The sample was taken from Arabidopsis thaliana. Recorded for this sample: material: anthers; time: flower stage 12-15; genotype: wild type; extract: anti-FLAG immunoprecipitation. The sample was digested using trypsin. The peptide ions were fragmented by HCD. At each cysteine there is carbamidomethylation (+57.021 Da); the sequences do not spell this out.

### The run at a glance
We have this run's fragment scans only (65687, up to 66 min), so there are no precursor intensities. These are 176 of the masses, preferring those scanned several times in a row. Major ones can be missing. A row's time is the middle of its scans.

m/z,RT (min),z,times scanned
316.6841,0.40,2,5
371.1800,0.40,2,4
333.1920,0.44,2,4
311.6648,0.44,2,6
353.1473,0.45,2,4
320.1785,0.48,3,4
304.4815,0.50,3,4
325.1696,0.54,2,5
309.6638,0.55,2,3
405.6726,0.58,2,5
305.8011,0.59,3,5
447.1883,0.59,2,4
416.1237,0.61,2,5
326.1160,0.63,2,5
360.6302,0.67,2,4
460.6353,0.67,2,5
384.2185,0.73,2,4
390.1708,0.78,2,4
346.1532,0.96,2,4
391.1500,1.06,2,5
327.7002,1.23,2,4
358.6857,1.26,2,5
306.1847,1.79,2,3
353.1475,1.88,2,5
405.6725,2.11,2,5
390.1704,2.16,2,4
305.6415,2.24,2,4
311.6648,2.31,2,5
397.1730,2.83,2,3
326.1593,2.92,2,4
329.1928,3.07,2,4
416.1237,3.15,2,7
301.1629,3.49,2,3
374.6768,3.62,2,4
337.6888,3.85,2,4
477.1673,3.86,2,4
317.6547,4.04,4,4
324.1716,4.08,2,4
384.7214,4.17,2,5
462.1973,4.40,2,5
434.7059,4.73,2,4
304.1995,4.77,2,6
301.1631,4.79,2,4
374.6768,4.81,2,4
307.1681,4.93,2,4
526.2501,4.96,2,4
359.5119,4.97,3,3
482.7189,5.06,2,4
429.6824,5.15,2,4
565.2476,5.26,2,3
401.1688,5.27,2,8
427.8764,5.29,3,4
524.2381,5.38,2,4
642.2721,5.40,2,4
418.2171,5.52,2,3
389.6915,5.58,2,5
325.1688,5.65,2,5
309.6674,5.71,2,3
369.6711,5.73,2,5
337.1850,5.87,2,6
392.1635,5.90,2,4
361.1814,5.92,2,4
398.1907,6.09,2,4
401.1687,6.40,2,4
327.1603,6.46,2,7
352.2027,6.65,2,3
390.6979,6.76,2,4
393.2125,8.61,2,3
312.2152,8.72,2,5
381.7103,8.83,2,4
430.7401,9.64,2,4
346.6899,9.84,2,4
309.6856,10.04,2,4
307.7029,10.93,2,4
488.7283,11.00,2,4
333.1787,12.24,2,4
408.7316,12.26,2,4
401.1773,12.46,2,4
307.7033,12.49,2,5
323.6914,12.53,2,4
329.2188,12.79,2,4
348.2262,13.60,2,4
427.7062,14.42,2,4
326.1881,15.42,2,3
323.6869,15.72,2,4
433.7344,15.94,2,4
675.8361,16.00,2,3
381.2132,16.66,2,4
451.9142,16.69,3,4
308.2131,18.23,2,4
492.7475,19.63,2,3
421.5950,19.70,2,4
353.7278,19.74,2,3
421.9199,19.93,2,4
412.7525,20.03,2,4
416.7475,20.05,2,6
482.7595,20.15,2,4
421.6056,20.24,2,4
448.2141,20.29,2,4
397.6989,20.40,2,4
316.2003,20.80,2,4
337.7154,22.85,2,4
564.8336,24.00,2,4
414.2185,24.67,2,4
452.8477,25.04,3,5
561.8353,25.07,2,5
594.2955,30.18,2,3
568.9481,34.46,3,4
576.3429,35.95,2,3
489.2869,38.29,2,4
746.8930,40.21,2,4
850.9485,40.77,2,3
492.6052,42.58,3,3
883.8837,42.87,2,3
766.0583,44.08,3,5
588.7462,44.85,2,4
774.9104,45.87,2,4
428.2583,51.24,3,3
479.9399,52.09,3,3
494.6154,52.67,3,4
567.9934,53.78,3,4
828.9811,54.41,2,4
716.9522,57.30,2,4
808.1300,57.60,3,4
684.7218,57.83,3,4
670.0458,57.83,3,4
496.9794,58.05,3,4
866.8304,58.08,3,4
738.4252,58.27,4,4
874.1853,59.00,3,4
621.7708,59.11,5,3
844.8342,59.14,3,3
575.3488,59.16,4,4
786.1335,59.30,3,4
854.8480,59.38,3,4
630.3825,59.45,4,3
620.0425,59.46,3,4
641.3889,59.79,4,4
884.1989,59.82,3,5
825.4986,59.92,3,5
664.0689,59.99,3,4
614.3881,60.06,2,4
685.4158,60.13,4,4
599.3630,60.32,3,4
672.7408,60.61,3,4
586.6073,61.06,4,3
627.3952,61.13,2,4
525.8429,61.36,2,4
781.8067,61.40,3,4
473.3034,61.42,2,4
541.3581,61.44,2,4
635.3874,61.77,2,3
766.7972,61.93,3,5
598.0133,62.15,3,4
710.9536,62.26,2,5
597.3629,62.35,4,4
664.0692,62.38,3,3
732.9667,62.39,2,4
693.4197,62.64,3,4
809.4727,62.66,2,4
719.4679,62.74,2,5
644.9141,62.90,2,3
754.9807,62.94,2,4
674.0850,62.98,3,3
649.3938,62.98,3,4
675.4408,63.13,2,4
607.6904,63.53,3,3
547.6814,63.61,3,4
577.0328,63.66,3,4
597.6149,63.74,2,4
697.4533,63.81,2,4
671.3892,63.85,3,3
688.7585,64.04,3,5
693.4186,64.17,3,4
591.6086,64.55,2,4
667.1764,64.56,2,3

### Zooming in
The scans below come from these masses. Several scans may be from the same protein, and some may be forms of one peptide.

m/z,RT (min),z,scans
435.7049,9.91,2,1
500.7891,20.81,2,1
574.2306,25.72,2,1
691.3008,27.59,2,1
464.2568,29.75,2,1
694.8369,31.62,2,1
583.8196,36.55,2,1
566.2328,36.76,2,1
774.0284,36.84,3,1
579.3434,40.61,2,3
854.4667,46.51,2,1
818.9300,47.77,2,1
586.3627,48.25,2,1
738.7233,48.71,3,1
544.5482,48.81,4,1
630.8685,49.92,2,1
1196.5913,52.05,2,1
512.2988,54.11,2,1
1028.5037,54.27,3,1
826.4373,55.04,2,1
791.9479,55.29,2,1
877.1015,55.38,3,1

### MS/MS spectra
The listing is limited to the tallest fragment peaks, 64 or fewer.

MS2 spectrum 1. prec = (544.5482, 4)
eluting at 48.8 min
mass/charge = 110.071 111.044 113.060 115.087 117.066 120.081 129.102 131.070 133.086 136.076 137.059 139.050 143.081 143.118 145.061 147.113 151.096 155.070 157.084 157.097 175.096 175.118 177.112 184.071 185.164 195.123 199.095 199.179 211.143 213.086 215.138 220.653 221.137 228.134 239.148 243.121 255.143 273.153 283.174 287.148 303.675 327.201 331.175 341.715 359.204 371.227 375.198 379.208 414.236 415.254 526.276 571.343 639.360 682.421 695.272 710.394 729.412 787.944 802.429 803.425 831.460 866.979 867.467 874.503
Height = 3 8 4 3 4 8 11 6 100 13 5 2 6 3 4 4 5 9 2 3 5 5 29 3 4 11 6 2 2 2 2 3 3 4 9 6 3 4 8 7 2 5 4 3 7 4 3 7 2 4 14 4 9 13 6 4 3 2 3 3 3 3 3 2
Assignment: GSGVAAASTYLQHHIPLIPSR (good)
Annotated peaks: 110.071 immonium H, 117.066 a2, 136.076 immonium Y, 145.061 b2, 175.118 y1, 184.071 b3-H2O, 228.134 y4-NH3 2+, 341.715 y6 2+, 359.204 y3, 682.421 y6, 787.944 y13 2+, 831.460 y14 2+, 866.979 y15 2+

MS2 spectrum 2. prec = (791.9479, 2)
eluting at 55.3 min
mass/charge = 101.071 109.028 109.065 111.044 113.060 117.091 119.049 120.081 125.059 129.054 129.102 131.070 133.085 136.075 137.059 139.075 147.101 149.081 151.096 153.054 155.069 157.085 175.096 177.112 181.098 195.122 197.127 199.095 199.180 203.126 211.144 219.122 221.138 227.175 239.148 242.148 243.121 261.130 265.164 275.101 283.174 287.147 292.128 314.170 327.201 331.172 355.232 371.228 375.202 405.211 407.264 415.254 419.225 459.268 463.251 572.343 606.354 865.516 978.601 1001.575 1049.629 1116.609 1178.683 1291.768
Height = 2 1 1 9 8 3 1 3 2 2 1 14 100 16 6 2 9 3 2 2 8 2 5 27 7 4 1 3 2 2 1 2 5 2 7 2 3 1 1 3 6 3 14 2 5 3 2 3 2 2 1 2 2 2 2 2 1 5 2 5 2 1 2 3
Assignment: YQIEALPTFILFK (firm)
Annotated peaks: 101.071 immonium Q, 120.081 immonium F, 129.102 y1-H2O, 136.075 immonium Y, 275.101 b2-NH3, 292.128 b2, 405.211 b3, 407.264 y3, 865.516 y7, 978.601 y8, 1049.629 y9, 1178.683 y10, 1291.768 y11

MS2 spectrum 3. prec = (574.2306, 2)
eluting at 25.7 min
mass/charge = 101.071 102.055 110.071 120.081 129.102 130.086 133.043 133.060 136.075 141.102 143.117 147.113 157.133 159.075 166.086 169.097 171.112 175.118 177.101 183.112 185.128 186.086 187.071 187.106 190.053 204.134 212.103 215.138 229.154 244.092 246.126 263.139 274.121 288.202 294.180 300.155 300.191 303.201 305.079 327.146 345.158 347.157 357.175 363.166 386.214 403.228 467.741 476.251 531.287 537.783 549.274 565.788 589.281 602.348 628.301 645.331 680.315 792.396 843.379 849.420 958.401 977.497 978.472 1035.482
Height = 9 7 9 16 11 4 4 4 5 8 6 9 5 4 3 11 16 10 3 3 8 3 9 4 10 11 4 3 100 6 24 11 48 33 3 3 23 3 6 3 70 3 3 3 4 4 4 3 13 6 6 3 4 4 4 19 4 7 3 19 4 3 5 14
Assignment: [+42.0106]-M[+15.9949]DYMYGPGR (good)
Annotated peaks: 136.075 immonium Y, 175.118 y1, 190.053 b1, 305.079 b2, 386.214 y4, 549.274 y5, 680.315 y6, 843.379 y7, 958.401 y8
Probably co-isolated: LGEGFNGADLR (2+, m/z 574.79): 171.112 b2, 288.202 y2, 300.155 b3, 357.175 b4, 403.228 y3, 531.287 y5, 645.331 y6, 792.396 y7, 849.420 y8, 1035.482 y10

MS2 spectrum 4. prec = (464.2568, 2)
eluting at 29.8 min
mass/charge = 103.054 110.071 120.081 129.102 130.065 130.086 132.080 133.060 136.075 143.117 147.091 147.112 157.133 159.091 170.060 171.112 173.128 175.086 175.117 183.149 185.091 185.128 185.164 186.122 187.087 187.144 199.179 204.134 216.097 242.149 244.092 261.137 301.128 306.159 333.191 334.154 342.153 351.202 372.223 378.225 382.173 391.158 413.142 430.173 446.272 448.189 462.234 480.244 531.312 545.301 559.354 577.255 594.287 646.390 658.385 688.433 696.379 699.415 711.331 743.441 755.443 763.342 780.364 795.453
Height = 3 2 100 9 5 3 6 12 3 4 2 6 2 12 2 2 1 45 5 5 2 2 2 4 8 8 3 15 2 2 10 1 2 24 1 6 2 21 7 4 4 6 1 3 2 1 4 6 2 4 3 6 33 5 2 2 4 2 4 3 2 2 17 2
Assignment: unknown

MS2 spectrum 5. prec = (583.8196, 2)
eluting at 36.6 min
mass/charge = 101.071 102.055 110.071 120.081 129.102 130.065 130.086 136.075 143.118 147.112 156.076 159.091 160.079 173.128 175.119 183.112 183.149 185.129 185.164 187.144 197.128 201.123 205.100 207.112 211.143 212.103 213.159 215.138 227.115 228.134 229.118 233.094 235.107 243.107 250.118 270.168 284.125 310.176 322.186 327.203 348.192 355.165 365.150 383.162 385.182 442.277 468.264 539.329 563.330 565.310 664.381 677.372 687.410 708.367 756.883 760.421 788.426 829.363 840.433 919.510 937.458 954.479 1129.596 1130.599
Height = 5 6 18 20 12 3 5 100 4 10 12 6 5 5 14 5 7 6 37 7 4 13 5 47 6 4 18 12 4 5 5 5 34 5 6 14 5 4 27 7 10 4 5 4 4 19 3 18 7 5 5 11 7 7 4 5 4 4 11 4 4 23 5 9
Assignment: VLNYNGALFR (firm)
Annotated peaks: 120.081 immonium F, 136.075 immonium Y, 175.119 y1, 185.129 internal-AL, 185.164 a2, 213.159 b2, 228.134 internal-LN, 243.107 internal-NGA, 310.176 b3-NH3, 322.186 y2, 327.203 b3, 563.330 y5, 677.372 y6, 840.433 y7, 937.458 y8-NH3, 954.479 y8

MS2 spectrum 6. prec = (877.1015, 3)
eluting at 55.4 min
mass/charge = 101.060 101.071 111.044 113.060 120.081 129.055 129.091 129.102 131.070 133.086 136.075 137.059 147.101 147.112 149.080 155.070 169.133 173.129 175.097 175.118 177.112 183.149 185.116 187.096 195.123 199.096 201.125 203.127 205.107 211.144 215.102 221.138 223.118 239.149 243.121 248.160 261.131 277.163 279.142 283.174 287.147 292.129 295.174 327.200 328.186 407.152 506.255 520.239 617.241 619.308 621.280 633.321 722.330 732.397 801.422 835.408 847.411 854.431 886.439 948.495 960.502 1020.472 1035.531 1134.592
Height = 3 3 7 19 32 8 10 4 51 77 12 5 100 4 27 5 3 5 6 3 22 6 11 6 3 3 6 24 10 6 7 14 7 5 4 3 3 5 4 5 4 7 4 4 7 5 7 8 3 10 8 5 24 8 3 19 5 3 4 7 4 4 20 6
Assignment: VDYQLIDISEDGFVSLLTDNGSTK (firm)
Annotated peaks: 101.071 immonium Q, 120.081 immonium F, 129.102 y1-H2O, 136.075 immonium Y, 147.112 y1, 215.102 b2, 248.160 y2, 407.152 internal-DYQ, 506.255 y5, 520.239 internal-DYQL, 619.308 b5, 621.280 y6, 722.330 y7, 732.397 b6, 835.408 y8, 847.411 b7, 948.495 y9, 960.502 b8, 1035.531 y10, 1134.592 y11

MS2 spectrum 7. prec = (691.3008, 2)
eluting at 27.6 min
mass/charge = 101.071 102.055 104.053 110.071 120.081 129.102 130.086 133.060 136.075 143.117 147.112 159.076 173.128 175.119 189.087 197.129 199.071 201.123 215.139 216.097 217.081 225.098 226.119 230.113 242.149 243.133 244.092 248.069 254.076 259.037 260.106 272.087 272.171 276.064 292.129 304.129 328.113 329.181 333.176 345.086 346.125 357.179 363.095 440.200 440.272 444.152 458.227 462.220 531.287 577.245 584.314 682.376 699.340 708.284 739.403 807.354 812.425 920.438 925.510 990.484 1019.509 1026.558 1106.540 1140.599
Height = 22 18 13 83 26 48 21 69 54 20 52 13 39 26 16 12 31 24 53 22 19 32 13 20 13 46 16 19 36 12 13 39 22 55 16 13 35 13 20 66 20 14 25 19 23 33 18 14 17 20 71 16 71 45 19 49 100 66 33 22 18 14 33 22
Assignment: DCSVLVMDEADK (firm)
Annotated peaks: 102.055 immonium E, 104.053 immonium M, 129.102 y1-H2O, 130.086 y1-NH3, 147.112 y1, 248.069 a2, 276.064 b2, 333.176 y3, 345.086 b3-H2O, 363.095 b3, 444.152 b4-H2O, 462.220 y4, 577.245 y5, 708.284 y6, 807.354 y7, 920.438 y8, 1019.509 y9, 1106.540 y10
Probably co-isolated: LENTLLDGSPAPR (2+, m/z 691.87): 175.119 y1, 243.133 b2, 272.171 y2, 357.179 b3, 458.227 b4, 584.314 y6, 699.340 y7, 812.425 y8, 925.510 y9, 1026.558 y10, 1140.599 y11

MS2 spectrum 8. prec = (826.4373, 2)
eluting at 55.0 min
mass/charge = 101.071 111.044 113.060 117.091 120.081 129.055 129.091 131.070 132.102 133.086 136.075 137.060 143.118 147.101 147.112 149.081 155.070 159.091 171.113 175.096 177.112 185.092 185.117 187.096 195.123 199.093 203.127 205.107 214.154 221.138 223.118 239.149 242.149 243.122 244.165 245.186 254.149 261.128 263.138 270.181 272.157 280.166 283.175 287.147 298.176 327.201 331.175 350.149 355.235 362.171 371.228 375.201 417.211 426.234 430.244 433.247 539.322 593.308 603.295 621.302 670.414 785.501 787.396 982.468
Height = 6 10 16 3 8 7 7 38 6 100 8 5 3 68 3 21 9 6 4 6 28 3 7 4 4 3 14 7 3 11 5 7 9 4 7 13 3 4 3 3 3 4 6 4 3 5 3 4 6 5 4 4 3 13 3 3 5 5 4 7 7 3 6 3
Assignment: LGTYWPYTPSIQLL (good)
Annotated peaks: 101.071 immonium Q, 132.102 y1, 136.075 immonium Y, 143.118 a2, 159.091 immonium W, 171.113 b2, 244.165 a3, 245.186 y2, 254.149 b3-H2O, 355.235 y3-H2O, 417.211 b4-H2O, 593.308 a5, 603.295 b5-H2O, 621.302 b5, 670.414 y6, 982.468 b8

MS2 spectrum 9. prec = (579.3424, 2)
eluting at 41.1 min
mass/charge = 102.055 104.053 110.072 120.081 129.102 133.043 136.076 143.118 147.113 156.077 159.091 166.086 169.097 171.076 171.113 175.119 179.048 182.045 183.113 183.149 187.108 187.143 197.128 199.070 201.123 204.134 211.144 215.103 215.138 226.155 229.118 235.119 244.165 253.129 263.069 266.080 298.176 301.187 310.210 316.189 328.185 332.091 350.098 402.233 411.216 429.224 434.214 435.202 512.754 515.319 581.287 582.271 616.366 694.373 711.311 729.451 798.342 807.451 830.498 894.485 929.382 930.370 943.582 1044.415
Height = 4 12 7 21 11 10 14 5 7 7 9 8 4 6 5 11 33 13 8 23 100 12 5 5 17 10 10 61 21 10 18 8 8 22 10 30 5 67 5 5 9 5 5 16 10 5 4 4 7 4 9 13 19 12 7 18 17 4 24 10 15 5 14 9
Assignment: not identified
Some peaks fit a peptide that may have been co-isolated: LDMSEFMER (2+, m/z 579.25): 175.119 y1, 229.118 b2, 435.202 y3, 582.271 y4, 711.311 y5, 798.342 y6, 929.382 y7, 1044.415 y8

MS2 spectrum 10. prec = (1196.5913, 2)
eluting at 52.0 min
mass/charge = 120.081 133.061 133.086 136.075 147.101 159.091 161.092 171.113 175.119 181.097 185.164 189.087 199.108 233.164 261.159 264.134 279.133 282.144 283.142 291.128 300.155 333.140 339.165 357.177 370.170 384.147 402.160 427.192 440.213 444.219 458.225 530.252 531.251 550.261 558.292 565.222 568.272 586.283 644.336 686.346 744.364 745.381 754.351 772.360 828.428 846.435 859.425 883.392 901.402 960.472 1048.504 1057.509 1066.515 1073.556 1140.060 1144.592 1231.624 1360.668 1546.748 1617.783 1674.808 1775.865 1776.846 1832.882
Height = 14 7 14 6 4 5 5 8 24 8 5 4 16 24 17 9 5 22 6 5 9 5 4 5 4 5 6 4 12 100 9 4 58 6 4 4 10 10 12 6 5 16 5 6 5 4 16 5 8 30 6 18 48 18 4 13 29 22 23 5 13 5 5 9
Assignment: LFPTTGTGAWESALTNTLSPGDR (firm)
Annotated peaks: 120.081 immonium F, 159.091 immonium W, 171.113 internal-PT-CO, 175.119 y1, 181.097 internal-PT-H2O, 199.108 internal-PT, 233.164 a2, 261.159 b2, 282.144 internal-PTT-H2O, 300.155 internal-PTT, 357.177 internal-PTTG, 427.192 y4-NH3, 444.219 y4, 458.225 internal-PTTGT, 531.251 y5, 644.336 y6, 745.381 y7, 828.428 b9-H2O, 846.435 b9, 859.425 y8, 960.472 y9, 1057.509 y21-H2O 2+, 1066.515 y21 2+, 1073.556 y10, 1144.592 y11, 1231.624 y12, 1360.668 y13, 1546.748 y14, 1617.783 y15, 1674.808 y16, 1775.865 y17, 1832.882 y18

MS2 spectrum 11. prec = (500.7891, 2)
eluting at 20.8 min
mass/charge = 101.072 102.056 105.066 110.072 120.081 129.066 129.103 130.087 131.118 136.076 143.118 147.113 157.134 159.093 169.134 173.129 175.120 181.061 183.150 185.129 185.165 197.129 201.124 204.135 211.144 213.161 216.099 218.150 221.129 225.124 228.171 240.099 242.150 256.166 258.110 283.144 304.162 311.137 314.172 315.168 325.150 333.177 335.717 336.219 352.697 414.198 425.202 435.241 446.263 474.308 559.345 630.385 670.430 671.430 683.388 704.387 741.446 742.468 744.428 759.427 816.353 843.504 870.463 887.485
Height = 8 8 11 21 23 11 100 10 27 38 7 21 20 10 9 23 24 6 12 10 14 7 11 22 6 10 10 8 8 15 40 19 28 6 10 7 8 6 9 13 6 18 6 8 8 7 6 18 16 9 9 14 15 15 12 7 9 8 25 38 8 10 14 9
Assignment: IQEALLEGK (firm)
Annotated peaks: 101.072 immonium Q, 102.056 immonium E, 129.103 y1-H2O, 130.087 y1-NH3, 147.113 y1, 204.135 y2, 225.124 b2-NH3, 242.150 b2, 314.172 internal-EAL, 315.168 y3-H2O, 333.177 y3, 425.202 b4-NH3, 435.241 y8-H2O 2+, 446.263 y4, 559.345 y5, 630.385 y6, 759.427 y7, 870.463 y8-NH3, 887.485 y8

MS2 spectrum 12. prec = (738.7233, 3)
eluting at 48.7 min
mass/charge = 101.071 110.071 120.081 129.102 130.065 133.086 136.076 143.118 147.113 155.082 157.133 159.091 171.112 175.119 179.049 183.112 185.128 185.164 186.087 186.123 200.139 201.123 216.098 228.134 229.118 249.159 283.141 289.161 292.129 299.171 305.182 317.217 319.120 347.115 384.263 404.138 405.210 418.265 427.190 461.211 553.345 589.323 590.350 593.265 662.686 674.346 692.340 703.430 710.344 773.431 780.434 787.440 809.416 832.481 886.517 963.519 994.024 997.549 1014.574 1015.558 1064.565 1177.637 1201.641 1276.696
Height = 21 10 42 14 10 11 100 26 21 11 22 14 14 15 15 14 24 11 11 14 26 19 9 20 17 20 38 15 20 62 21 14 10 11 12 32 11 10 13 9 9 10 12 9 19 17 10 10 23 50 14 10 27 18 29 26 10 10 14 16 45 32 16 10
Assignment: IDPGQGSPSVVYQLGYHVGLK (firm)
Annotated peaks: 101.071 immonium Q, 110.071 immonium H, 129.102 y1-H2O, 136.076 immonium Y, 147.113 y1, 201.123 a2, 229.118 b2, 283.141 internal-PGQ, 299.171 internal-QLG, 317.217 y3, 405.210 internal-YQL, 427.190 internal-PGQGS, 553.345 y5, 589.323 y10 2+, 662.686 y19 3+, 674.346 internal-PSVVYQ, 773.431 y7, 780.434 y14 2+, 886.517 y8, 997.549 y9-NH3, 1014.574 y9, 1177.637 y10, 1276.696 y11

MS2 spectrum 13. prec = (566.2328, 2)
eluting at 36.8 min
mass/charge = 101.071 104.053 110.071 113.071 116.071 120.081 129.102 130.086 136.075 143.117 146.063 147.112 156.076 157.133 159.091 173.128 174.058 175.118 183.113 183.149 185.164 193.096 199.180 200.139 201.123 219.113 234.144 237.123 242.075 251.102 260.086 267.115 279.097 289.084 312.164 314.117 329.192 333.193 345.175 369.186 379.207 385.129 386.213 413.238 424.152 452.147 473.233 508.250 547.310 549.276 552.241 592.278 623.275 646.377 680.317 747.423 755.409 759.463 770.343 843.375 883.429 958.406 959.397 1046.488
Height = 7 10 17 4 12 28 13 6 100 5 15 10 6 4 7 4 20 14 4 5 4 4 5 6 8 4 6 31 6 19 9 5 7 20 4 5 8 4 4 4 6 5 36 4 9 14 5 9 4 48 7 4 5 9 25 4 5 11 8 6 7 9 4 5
Compared with scan 3, the neutral mass is about 16.00 Da lighter. The peaks in common include scan 3's y1, y4, y5, y6, y7 and y8. Moved by the same mass: scan 3's b1 to 174.058, b2 to 289.084.
Assignment: [+42.0106]-MDYMYGPGR (firm)
Annotated peaks: 104.053 immonium M, 136.075 immonium Y, 146.063 a1, 174.058 b1, 175.118 y1, 251.102 internal-DY-CO, 279.097 internal-DY, 289.084 b2, 312.164 y3-NH3, 329.192 y3, 369.186 y4-NH3, 386.213 y4, 424.152 a3, 452.147 b3, 549.276 y5, 680.317 y6, 843.375 y7, 958.406 y8
Probably co-isolated: GSDILVEAISK (2+, m/z 566.32): 147.112 y1, 234.144 y2, 260.086 b3, 547.310 y5, 646.377 y6, 759.463 y7

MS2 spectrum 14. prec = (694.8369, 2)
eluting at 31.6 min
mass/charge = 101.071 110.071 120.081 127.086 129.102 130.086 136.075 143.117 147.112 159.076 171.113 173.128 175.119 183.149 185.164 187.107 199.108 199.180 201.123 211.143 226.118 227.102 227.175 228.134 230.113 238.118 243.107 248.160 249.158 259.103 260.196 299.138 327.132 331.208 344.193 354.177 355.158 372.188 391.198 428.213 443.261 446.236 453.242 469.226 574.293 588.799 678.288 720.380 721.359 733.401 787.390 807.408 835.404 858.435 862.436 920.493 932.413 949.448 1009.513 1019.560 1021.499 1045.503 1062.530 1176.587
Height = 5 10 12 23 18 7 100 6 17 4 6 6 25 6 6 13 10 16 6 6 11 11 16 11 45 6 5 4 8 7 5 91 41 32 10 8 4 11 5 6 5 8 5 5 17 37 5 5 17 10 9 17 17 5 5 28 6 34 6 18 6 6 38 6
Assignment: YYLNNFQDGVR (firm)
Annotated peaks: 101.071 immonium Q, 120.081 immonium F, 136.075 immonium Y, 175.119 y1, 228.134 internal-LN, 299.138 a2, 327.132 b2, 331.208 y3, 391.198 internal-YLN, 446.236 y4, 574.293 y5, 721.359 y6, 835.404 y7, 932.413 y8-NH3, 949.448 y8, 1045.503 y9-NH3, 1062.530 y9

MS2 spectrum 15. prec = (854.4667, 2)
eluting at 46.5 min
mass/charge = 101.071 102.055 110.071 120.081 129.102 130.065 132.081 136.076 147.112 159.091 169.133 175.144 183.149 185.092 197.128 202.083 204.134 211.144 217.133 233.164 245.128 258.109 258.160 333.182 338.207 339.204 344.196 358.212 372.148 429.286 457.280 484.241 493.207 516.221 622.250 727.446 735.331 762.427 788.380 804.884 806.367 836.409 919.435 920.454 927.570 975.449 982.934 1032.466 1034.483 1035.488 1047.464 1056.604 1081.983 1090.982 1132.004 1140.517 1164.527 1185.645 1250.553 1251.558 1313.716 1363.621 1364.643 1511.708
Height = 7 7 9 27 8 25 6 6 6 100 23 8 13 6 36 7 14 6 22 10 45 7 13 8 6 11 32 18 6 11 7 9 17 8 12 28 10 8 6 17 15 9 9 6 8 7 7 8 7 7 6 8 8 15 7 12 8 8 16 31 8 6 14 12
Assignment: PSPIQEESIPIALTGR (good)
Annotated peaks: 101.071 immonium Q, 102.055 immonium E, 185.092 b2, 333.182 y3, 727.446 y7, 762.427 y14 2+, 927.570 y9, 1056.604 y10, 1185.645 y11, 1313.716 y12

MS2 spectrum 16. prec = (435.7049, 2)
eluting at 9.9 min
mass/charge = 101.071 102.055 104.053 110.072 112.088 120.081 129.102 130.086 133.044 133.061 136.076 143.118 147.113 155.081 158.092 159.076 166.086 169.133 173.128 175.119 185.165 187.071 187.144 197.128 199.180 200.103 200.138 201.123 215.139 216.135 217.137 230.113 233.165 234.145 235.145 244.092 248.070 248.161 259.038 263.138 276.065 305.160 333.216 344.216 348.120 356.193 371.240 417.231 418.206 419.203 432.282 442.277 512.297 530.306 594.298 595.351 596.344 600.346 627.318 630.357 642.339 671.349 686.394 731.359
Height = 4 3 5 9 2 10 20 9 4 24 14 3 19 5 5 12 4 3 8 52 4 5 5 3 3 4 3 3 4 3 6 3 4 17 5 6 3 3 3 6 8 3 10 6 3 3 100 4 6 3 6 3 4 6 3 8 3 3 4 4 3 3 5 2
Assignment: DCYVVSK (firm)
Annotated peaks: 129.102 y1-H2O, 130.086 y1-NH3, 133.044 immonium C(cam), 136.076 immonium Y, 147.113 y1, 216.135 y2-H2O, 234.145 y2, 248.070 a2, 276.065 b2, 333.216 y3, 432.282 y4, 595.351 y5

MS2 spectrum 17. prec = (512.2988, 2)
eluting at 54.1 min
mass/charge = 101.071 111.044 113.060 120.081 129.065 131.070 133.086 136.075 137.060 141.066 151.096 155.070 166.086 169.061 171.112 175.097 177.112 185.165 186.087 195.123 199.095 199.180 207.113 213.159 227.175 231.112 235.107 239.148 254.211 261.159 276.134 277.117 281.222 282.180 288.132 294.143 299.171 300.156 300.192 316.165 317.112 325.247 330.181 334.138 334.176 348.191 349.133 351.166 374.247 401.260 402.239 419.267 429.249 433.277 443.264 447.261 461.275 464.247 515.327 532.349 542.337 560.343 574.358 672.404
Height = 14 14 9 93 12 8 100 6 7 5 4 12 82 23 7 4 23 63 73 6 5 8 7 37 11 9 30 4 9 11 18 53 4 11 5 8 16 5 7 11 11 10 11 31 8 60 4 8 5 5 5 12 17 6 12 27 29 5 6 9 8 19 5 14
Assignment: IVSFLIGQF (firm)
Annotated peaks: 101.071 immonium Q, 120.081 immonium F, 166.086 y1, 171.112 internal-IG, 185.165 a2, 186.087 internal-GQ, 199.180 internal-LI-CO, 207.113 internal-SF-CO, 213.159 b2, 227.175 internal-LI, 235.107 internal-SF, 261.159 internal-FL, 276.134 y2-H2O, 277.117 y2-NH3, 282.180 b3-H2O, 294.143 y2, 299.171 internal-IGQ, 300.192 b3, 316.165 internal-VSF-H2O, 330.181 internal-SFL-H2O, 334.138 y3-NH3, 334.176 internal-VSF, 348.191 internal-SFL, 351.166 y3, 419.267 a4, 429.249 b4-H2O, 447.261 b4, 461.275 internal-SFLI, 464.247 y4, 532.349 a5, 542.337 b5-H2O, 560.343 b5

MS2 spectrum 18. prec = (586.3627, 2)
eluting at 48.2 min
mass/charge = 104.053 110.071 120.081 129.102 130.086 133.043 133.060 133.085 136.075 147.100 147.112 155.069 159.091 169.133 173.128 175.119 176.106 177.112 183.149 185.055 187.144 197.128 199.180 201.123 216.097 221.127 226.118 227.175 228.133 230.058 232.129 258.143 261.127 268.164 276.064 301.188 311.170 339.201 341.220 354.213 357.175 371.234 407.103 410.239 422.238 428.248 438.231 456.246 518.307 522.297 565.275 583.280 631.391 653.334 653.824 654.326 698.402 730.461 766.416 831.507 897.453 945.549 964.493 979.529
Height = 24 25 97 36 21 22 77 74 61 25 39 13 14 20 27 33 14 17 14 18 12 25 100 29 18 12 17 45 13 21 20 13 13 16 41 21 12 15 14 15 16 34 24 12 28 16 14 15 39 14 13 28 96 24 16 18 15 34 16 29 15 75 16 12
Assignment: ILNTVLFPVR (firm)
Annotated peaks: 120.081 immonium F, 175.119 y1, 199.180 a2, 227.175 b2, 341.220 b3, 354.213 y3-NH3, 428.248 internal-LNTV, 518.307 y4, 631.391 y5, 730.461 y6, 831.507 y7, 945.549 y8
Probably co-isolated: CDMLMEFVK (2+, m/z 586.76): 147.112 y1, 276.064 b2, 407.103 b3, 653.334 y5, 766.416 y6, 897.453 y7

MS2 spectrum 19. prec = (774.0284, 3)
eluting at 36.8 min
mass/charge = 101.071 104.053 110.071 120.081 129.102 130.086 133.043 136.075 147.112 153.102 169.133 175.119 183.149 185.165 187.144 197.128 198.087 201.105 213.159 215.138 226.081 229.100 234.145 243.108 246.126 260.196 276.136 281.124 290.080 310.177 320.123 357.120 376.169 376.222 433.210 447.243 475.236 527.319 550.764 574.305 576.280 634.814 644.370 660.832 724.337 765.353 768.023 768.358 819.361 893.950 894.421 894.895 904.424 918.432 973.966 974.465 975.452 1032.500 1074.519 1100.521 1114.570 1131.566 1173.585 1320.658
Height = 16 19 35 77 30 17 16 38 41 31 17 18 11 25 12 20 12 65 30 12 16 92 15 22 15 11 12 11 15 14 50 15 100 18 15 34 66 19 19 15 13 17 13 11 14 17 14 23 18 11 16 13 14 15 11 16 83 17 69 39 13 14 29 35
Assignment: QNMCEIYLHVQTNNEDAIK (firm)
Annotated peaks: 101.071 a1, 104.053 immonium M, 110.071 immonium H, 129.102 y1-H2O, 130.086 y1-NH3, 133.043 immonium C(cam), 136.075 immonium Y, 147.112 y1, 226.081 b2-NH3, 243.108 b2, 260.196 y2, 357.120 b3-NH3, 634.814 y11 2+, 768.023 precursor-H2O 3+, 768.358 precursor-NH3 3+, 893.950 y15 2+, 904.424 y8, 973.966 y16 2+, 974.465 y16 2+ isotope, 1032.500 y9, 1131.566 y10

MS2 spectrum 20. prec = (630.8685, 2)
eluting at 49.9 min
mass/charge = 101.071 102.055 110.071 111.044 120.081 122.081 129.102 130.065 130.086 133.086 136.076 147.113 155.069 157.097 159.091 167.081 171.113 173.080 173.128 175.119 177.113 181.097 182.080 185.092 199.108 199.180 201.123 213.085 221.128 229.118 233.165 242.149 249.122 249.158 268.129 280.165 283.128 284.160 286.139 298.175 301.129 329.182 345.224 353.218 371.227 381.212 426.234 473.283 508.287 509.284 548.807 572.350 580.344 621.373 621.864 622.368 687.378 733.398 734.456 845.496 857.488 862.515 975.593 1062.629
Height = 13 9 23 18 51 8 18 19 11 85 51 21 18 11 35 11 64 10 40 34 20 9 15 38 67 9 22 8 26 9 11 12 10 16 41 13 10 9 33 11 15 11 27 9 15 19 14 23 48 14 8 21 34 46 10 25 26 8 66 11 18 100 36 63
Assignment: TPSIQLLYGLR (firm)
Annotated peaks: 101.071 immonium Q, 136.076 immonium Y, 157.097 internal-PS-CO, 167.081 internal-PS-H2O, 171.113 a2, 173.128 internal-SI-CO, 175.119 y1, 181.097 b2-H2O, 185.092 internal-PS, 199.108 b2, 201.123 internal-SI, 242.149 internal-IQ, 268.129 b3-H2O, 280.165 internal-PSI-H2O, 286.139 b3, 298.175 internal-PSI, 329.182 internal-SIQ, 345.224 y3, 381.212 b4-H2O, 426.234 internal-PSIQ, 508.287 y4, 580.344 y10 2+, 621.373 y5, 621.864 precursor-H2O 2+, 734.456 y6, 862.515 y7, 975.593 y8, 1062.629 y9

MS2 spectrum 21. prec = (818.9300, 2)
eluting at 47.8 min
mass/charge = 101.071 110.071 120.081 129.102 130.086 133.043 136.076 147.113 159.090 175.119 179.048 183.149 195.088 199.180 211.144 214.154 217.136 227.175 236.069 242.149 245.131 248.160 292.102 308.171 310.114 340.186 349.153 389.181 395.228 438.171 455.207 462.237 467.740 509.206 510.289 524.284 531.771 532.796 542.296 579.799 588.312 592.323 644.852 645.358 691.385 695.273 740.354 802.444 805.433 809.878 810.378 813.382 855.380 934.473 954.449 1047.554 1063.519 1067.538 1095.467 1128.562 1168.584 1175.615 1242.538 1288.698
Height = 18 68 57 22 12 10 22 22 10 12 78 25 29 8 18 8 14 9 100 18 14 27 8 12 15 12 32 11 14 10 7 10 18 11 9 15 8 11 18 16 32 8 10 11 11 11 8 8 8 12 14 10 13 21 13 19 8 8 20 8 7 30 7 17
Assignment: IGHLGNVNELQLLGC (firm)
Annotated peaks: 101.071 immonium Q, 110.071 immonium H, 133.043 immonium C(cam), 179.048 y1, 195.088 internal-GH, 199.180 internal-LL-CO, 214.154 internal-LQ-CO, 227.175 internal-LL, 236.069 y2, 242.149 internal-LQ, 308.171 b3, 349.153 y3, 462.237 y4, 467.740 b9 2+, 524.284 b10 2+, 579.799 b11-NH3 2+, 588.312 b11 2+, 592.323 b6, 644.852 b12 2+, 645.358 b12 2+ isotope, 691.385 b7, 805.433 b8, 934.473 b9, 1047.554 b10, 1175.615 b11, 1288.698 b12

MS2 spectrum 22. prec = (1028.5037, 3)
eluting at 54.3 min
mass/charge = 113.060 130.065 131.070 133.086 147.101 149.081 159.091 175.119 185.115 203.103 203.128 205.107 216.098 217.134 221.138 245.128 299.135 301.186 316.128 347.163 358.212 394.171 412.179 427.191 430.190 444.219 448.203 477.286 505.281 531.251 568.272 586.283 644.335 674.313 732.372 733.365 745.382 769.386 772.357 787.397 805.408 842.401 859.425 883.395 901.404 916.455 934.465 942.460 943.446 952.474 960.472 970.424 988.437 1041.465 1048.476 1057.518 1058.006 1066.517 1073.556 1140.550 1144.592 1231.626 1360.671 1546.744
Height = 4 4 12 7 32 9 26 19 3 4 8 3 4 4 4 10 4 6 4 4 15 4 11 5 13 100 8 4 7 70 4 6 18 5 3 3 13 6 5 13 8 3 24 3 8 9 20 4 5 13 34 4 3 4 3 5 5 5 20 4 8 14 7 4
Against scan 10, the neutral mass is about 691.32 Da heavier. Recurring here: scan 10's y8, y9, y10, y11, y12, y13, y14 and y21 2+. Moved by the same mass: scan 10's b2 to 952.474 (b9 here).
Assignment: TTSGTPFLFPTTGTGAWESALTNTLSPGDR (firm)
Annotated peaks: 159.091 immonium W, 175.119 y1, 203.103 b2, 216.098 internal-TN, 217.134 internal-PF-CO, 245.128 internal-PF, 316.128 internal-WE, 358.212 internal-PFL, 427.191 y4-NH3, 430.190 b5-H2O, 444.219 y4, 448.203 b5, 505.281 internal-PFLF, 531.251 y5, 644.335 y6, 674.313 b7-H2O, 745.382 y7, 787.397 b8-H2O, 805.408 b8, 842.401 y8-NH3, 859.425 y8, 934.465 b9-H2O, 942.460 y9-H2O, 943.446 y9-NH3, 952.474 b9, 960.472 y9, 1057.518 y21-H2O 2+, 1058.006 y21-NH3 2+, 1066.517 y21 2+, 1073.556 y10, 1144.592 y11, 1231.626 y12, 1360.671 y13, 1546.744 y14

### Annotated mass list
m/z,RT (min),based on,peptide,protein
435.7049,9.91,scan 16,DCYVVSK,N-acetyltransferase domain-containing protein (A0A178UG73)
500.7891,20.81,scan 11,IQEALLEGK,ENGD-2
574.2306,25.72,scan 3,[+42.0106]-M[+15.9949]DYMYGPGR,AGT1
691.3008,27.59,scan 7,DCSVLVMDEADK,RH8
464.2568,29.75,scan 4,unassigned,-
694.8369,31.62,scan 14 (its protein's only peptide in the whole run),YYLNNFQDGVR,SAC8 (rests on one peptide)
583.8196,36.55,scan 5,VLNYNGALFR,LPA3
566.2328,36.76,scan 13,[+42.0106]-MDYMYGPGR,AGT1
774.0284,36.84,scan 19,QNMCEIYLHVQTNNEDAIK,N-acetyltransferase domain-containing protein (A0A178UG73)
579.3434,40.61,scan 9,unassigned,-
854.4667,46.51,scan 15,PSPIQEESIPIALTGR,RH8
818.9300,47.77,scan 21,IGHLGNVNELQLLGC,AGT1
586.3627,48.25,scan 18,ILNTVLFPVR,N-acetyltransferase domain-containing protein (A0A178UG73)
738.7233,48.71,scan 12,IDPGQGSPSVVYQLGYHVGLK,TMN9
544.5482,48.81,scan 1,GSGVAAASTYLQHHIPLIPSR,AGT1
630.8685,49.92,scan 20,TPSIQLLYGLR,AGT1
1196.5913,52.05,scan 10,LFPTTGTGAWESALTNTLSPGDR,AGT1
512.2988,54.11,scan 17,IVSFLIGQF,AGT1
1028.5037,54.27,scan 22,TTSGTPFLFPTTGTGAWESALTNTLSPGDR,AGT1
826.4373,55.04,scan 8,LGTYWPYTPSIQLL,AGT1
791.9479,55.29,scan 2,YQIEALPTFILFK,At1g43560
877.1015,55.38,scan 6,VDYQLIDISEDGFVSLLTDNGSTK,ELF5A-3

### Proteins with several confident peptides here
- Scans 1, 3, 8, 10, 13, 17, 20, 21 and 22: 8 peptides of Serine--glyoxylate aminotransferase (AGT1, Q56YA5). These scans cover residues 1-9, 57-95, 243-260, 348-362 and 380-400 of its 401 residues.
- Scans 7 and 15: 2 peptides of DEAD-box ATP-dependent RNA helicase 8 (RH8, Q8RXK6). These scans cover residues 154-169 and 273-284 of its 505 residues.
- Scans 16, 18 and 19: 3 peptides of N-acetyltransferase domain-containing protein (AXX17_At5g11070, A0A178UG73). These scans cover residues 24-33, 107-125 and 149-155 of its 164 residues.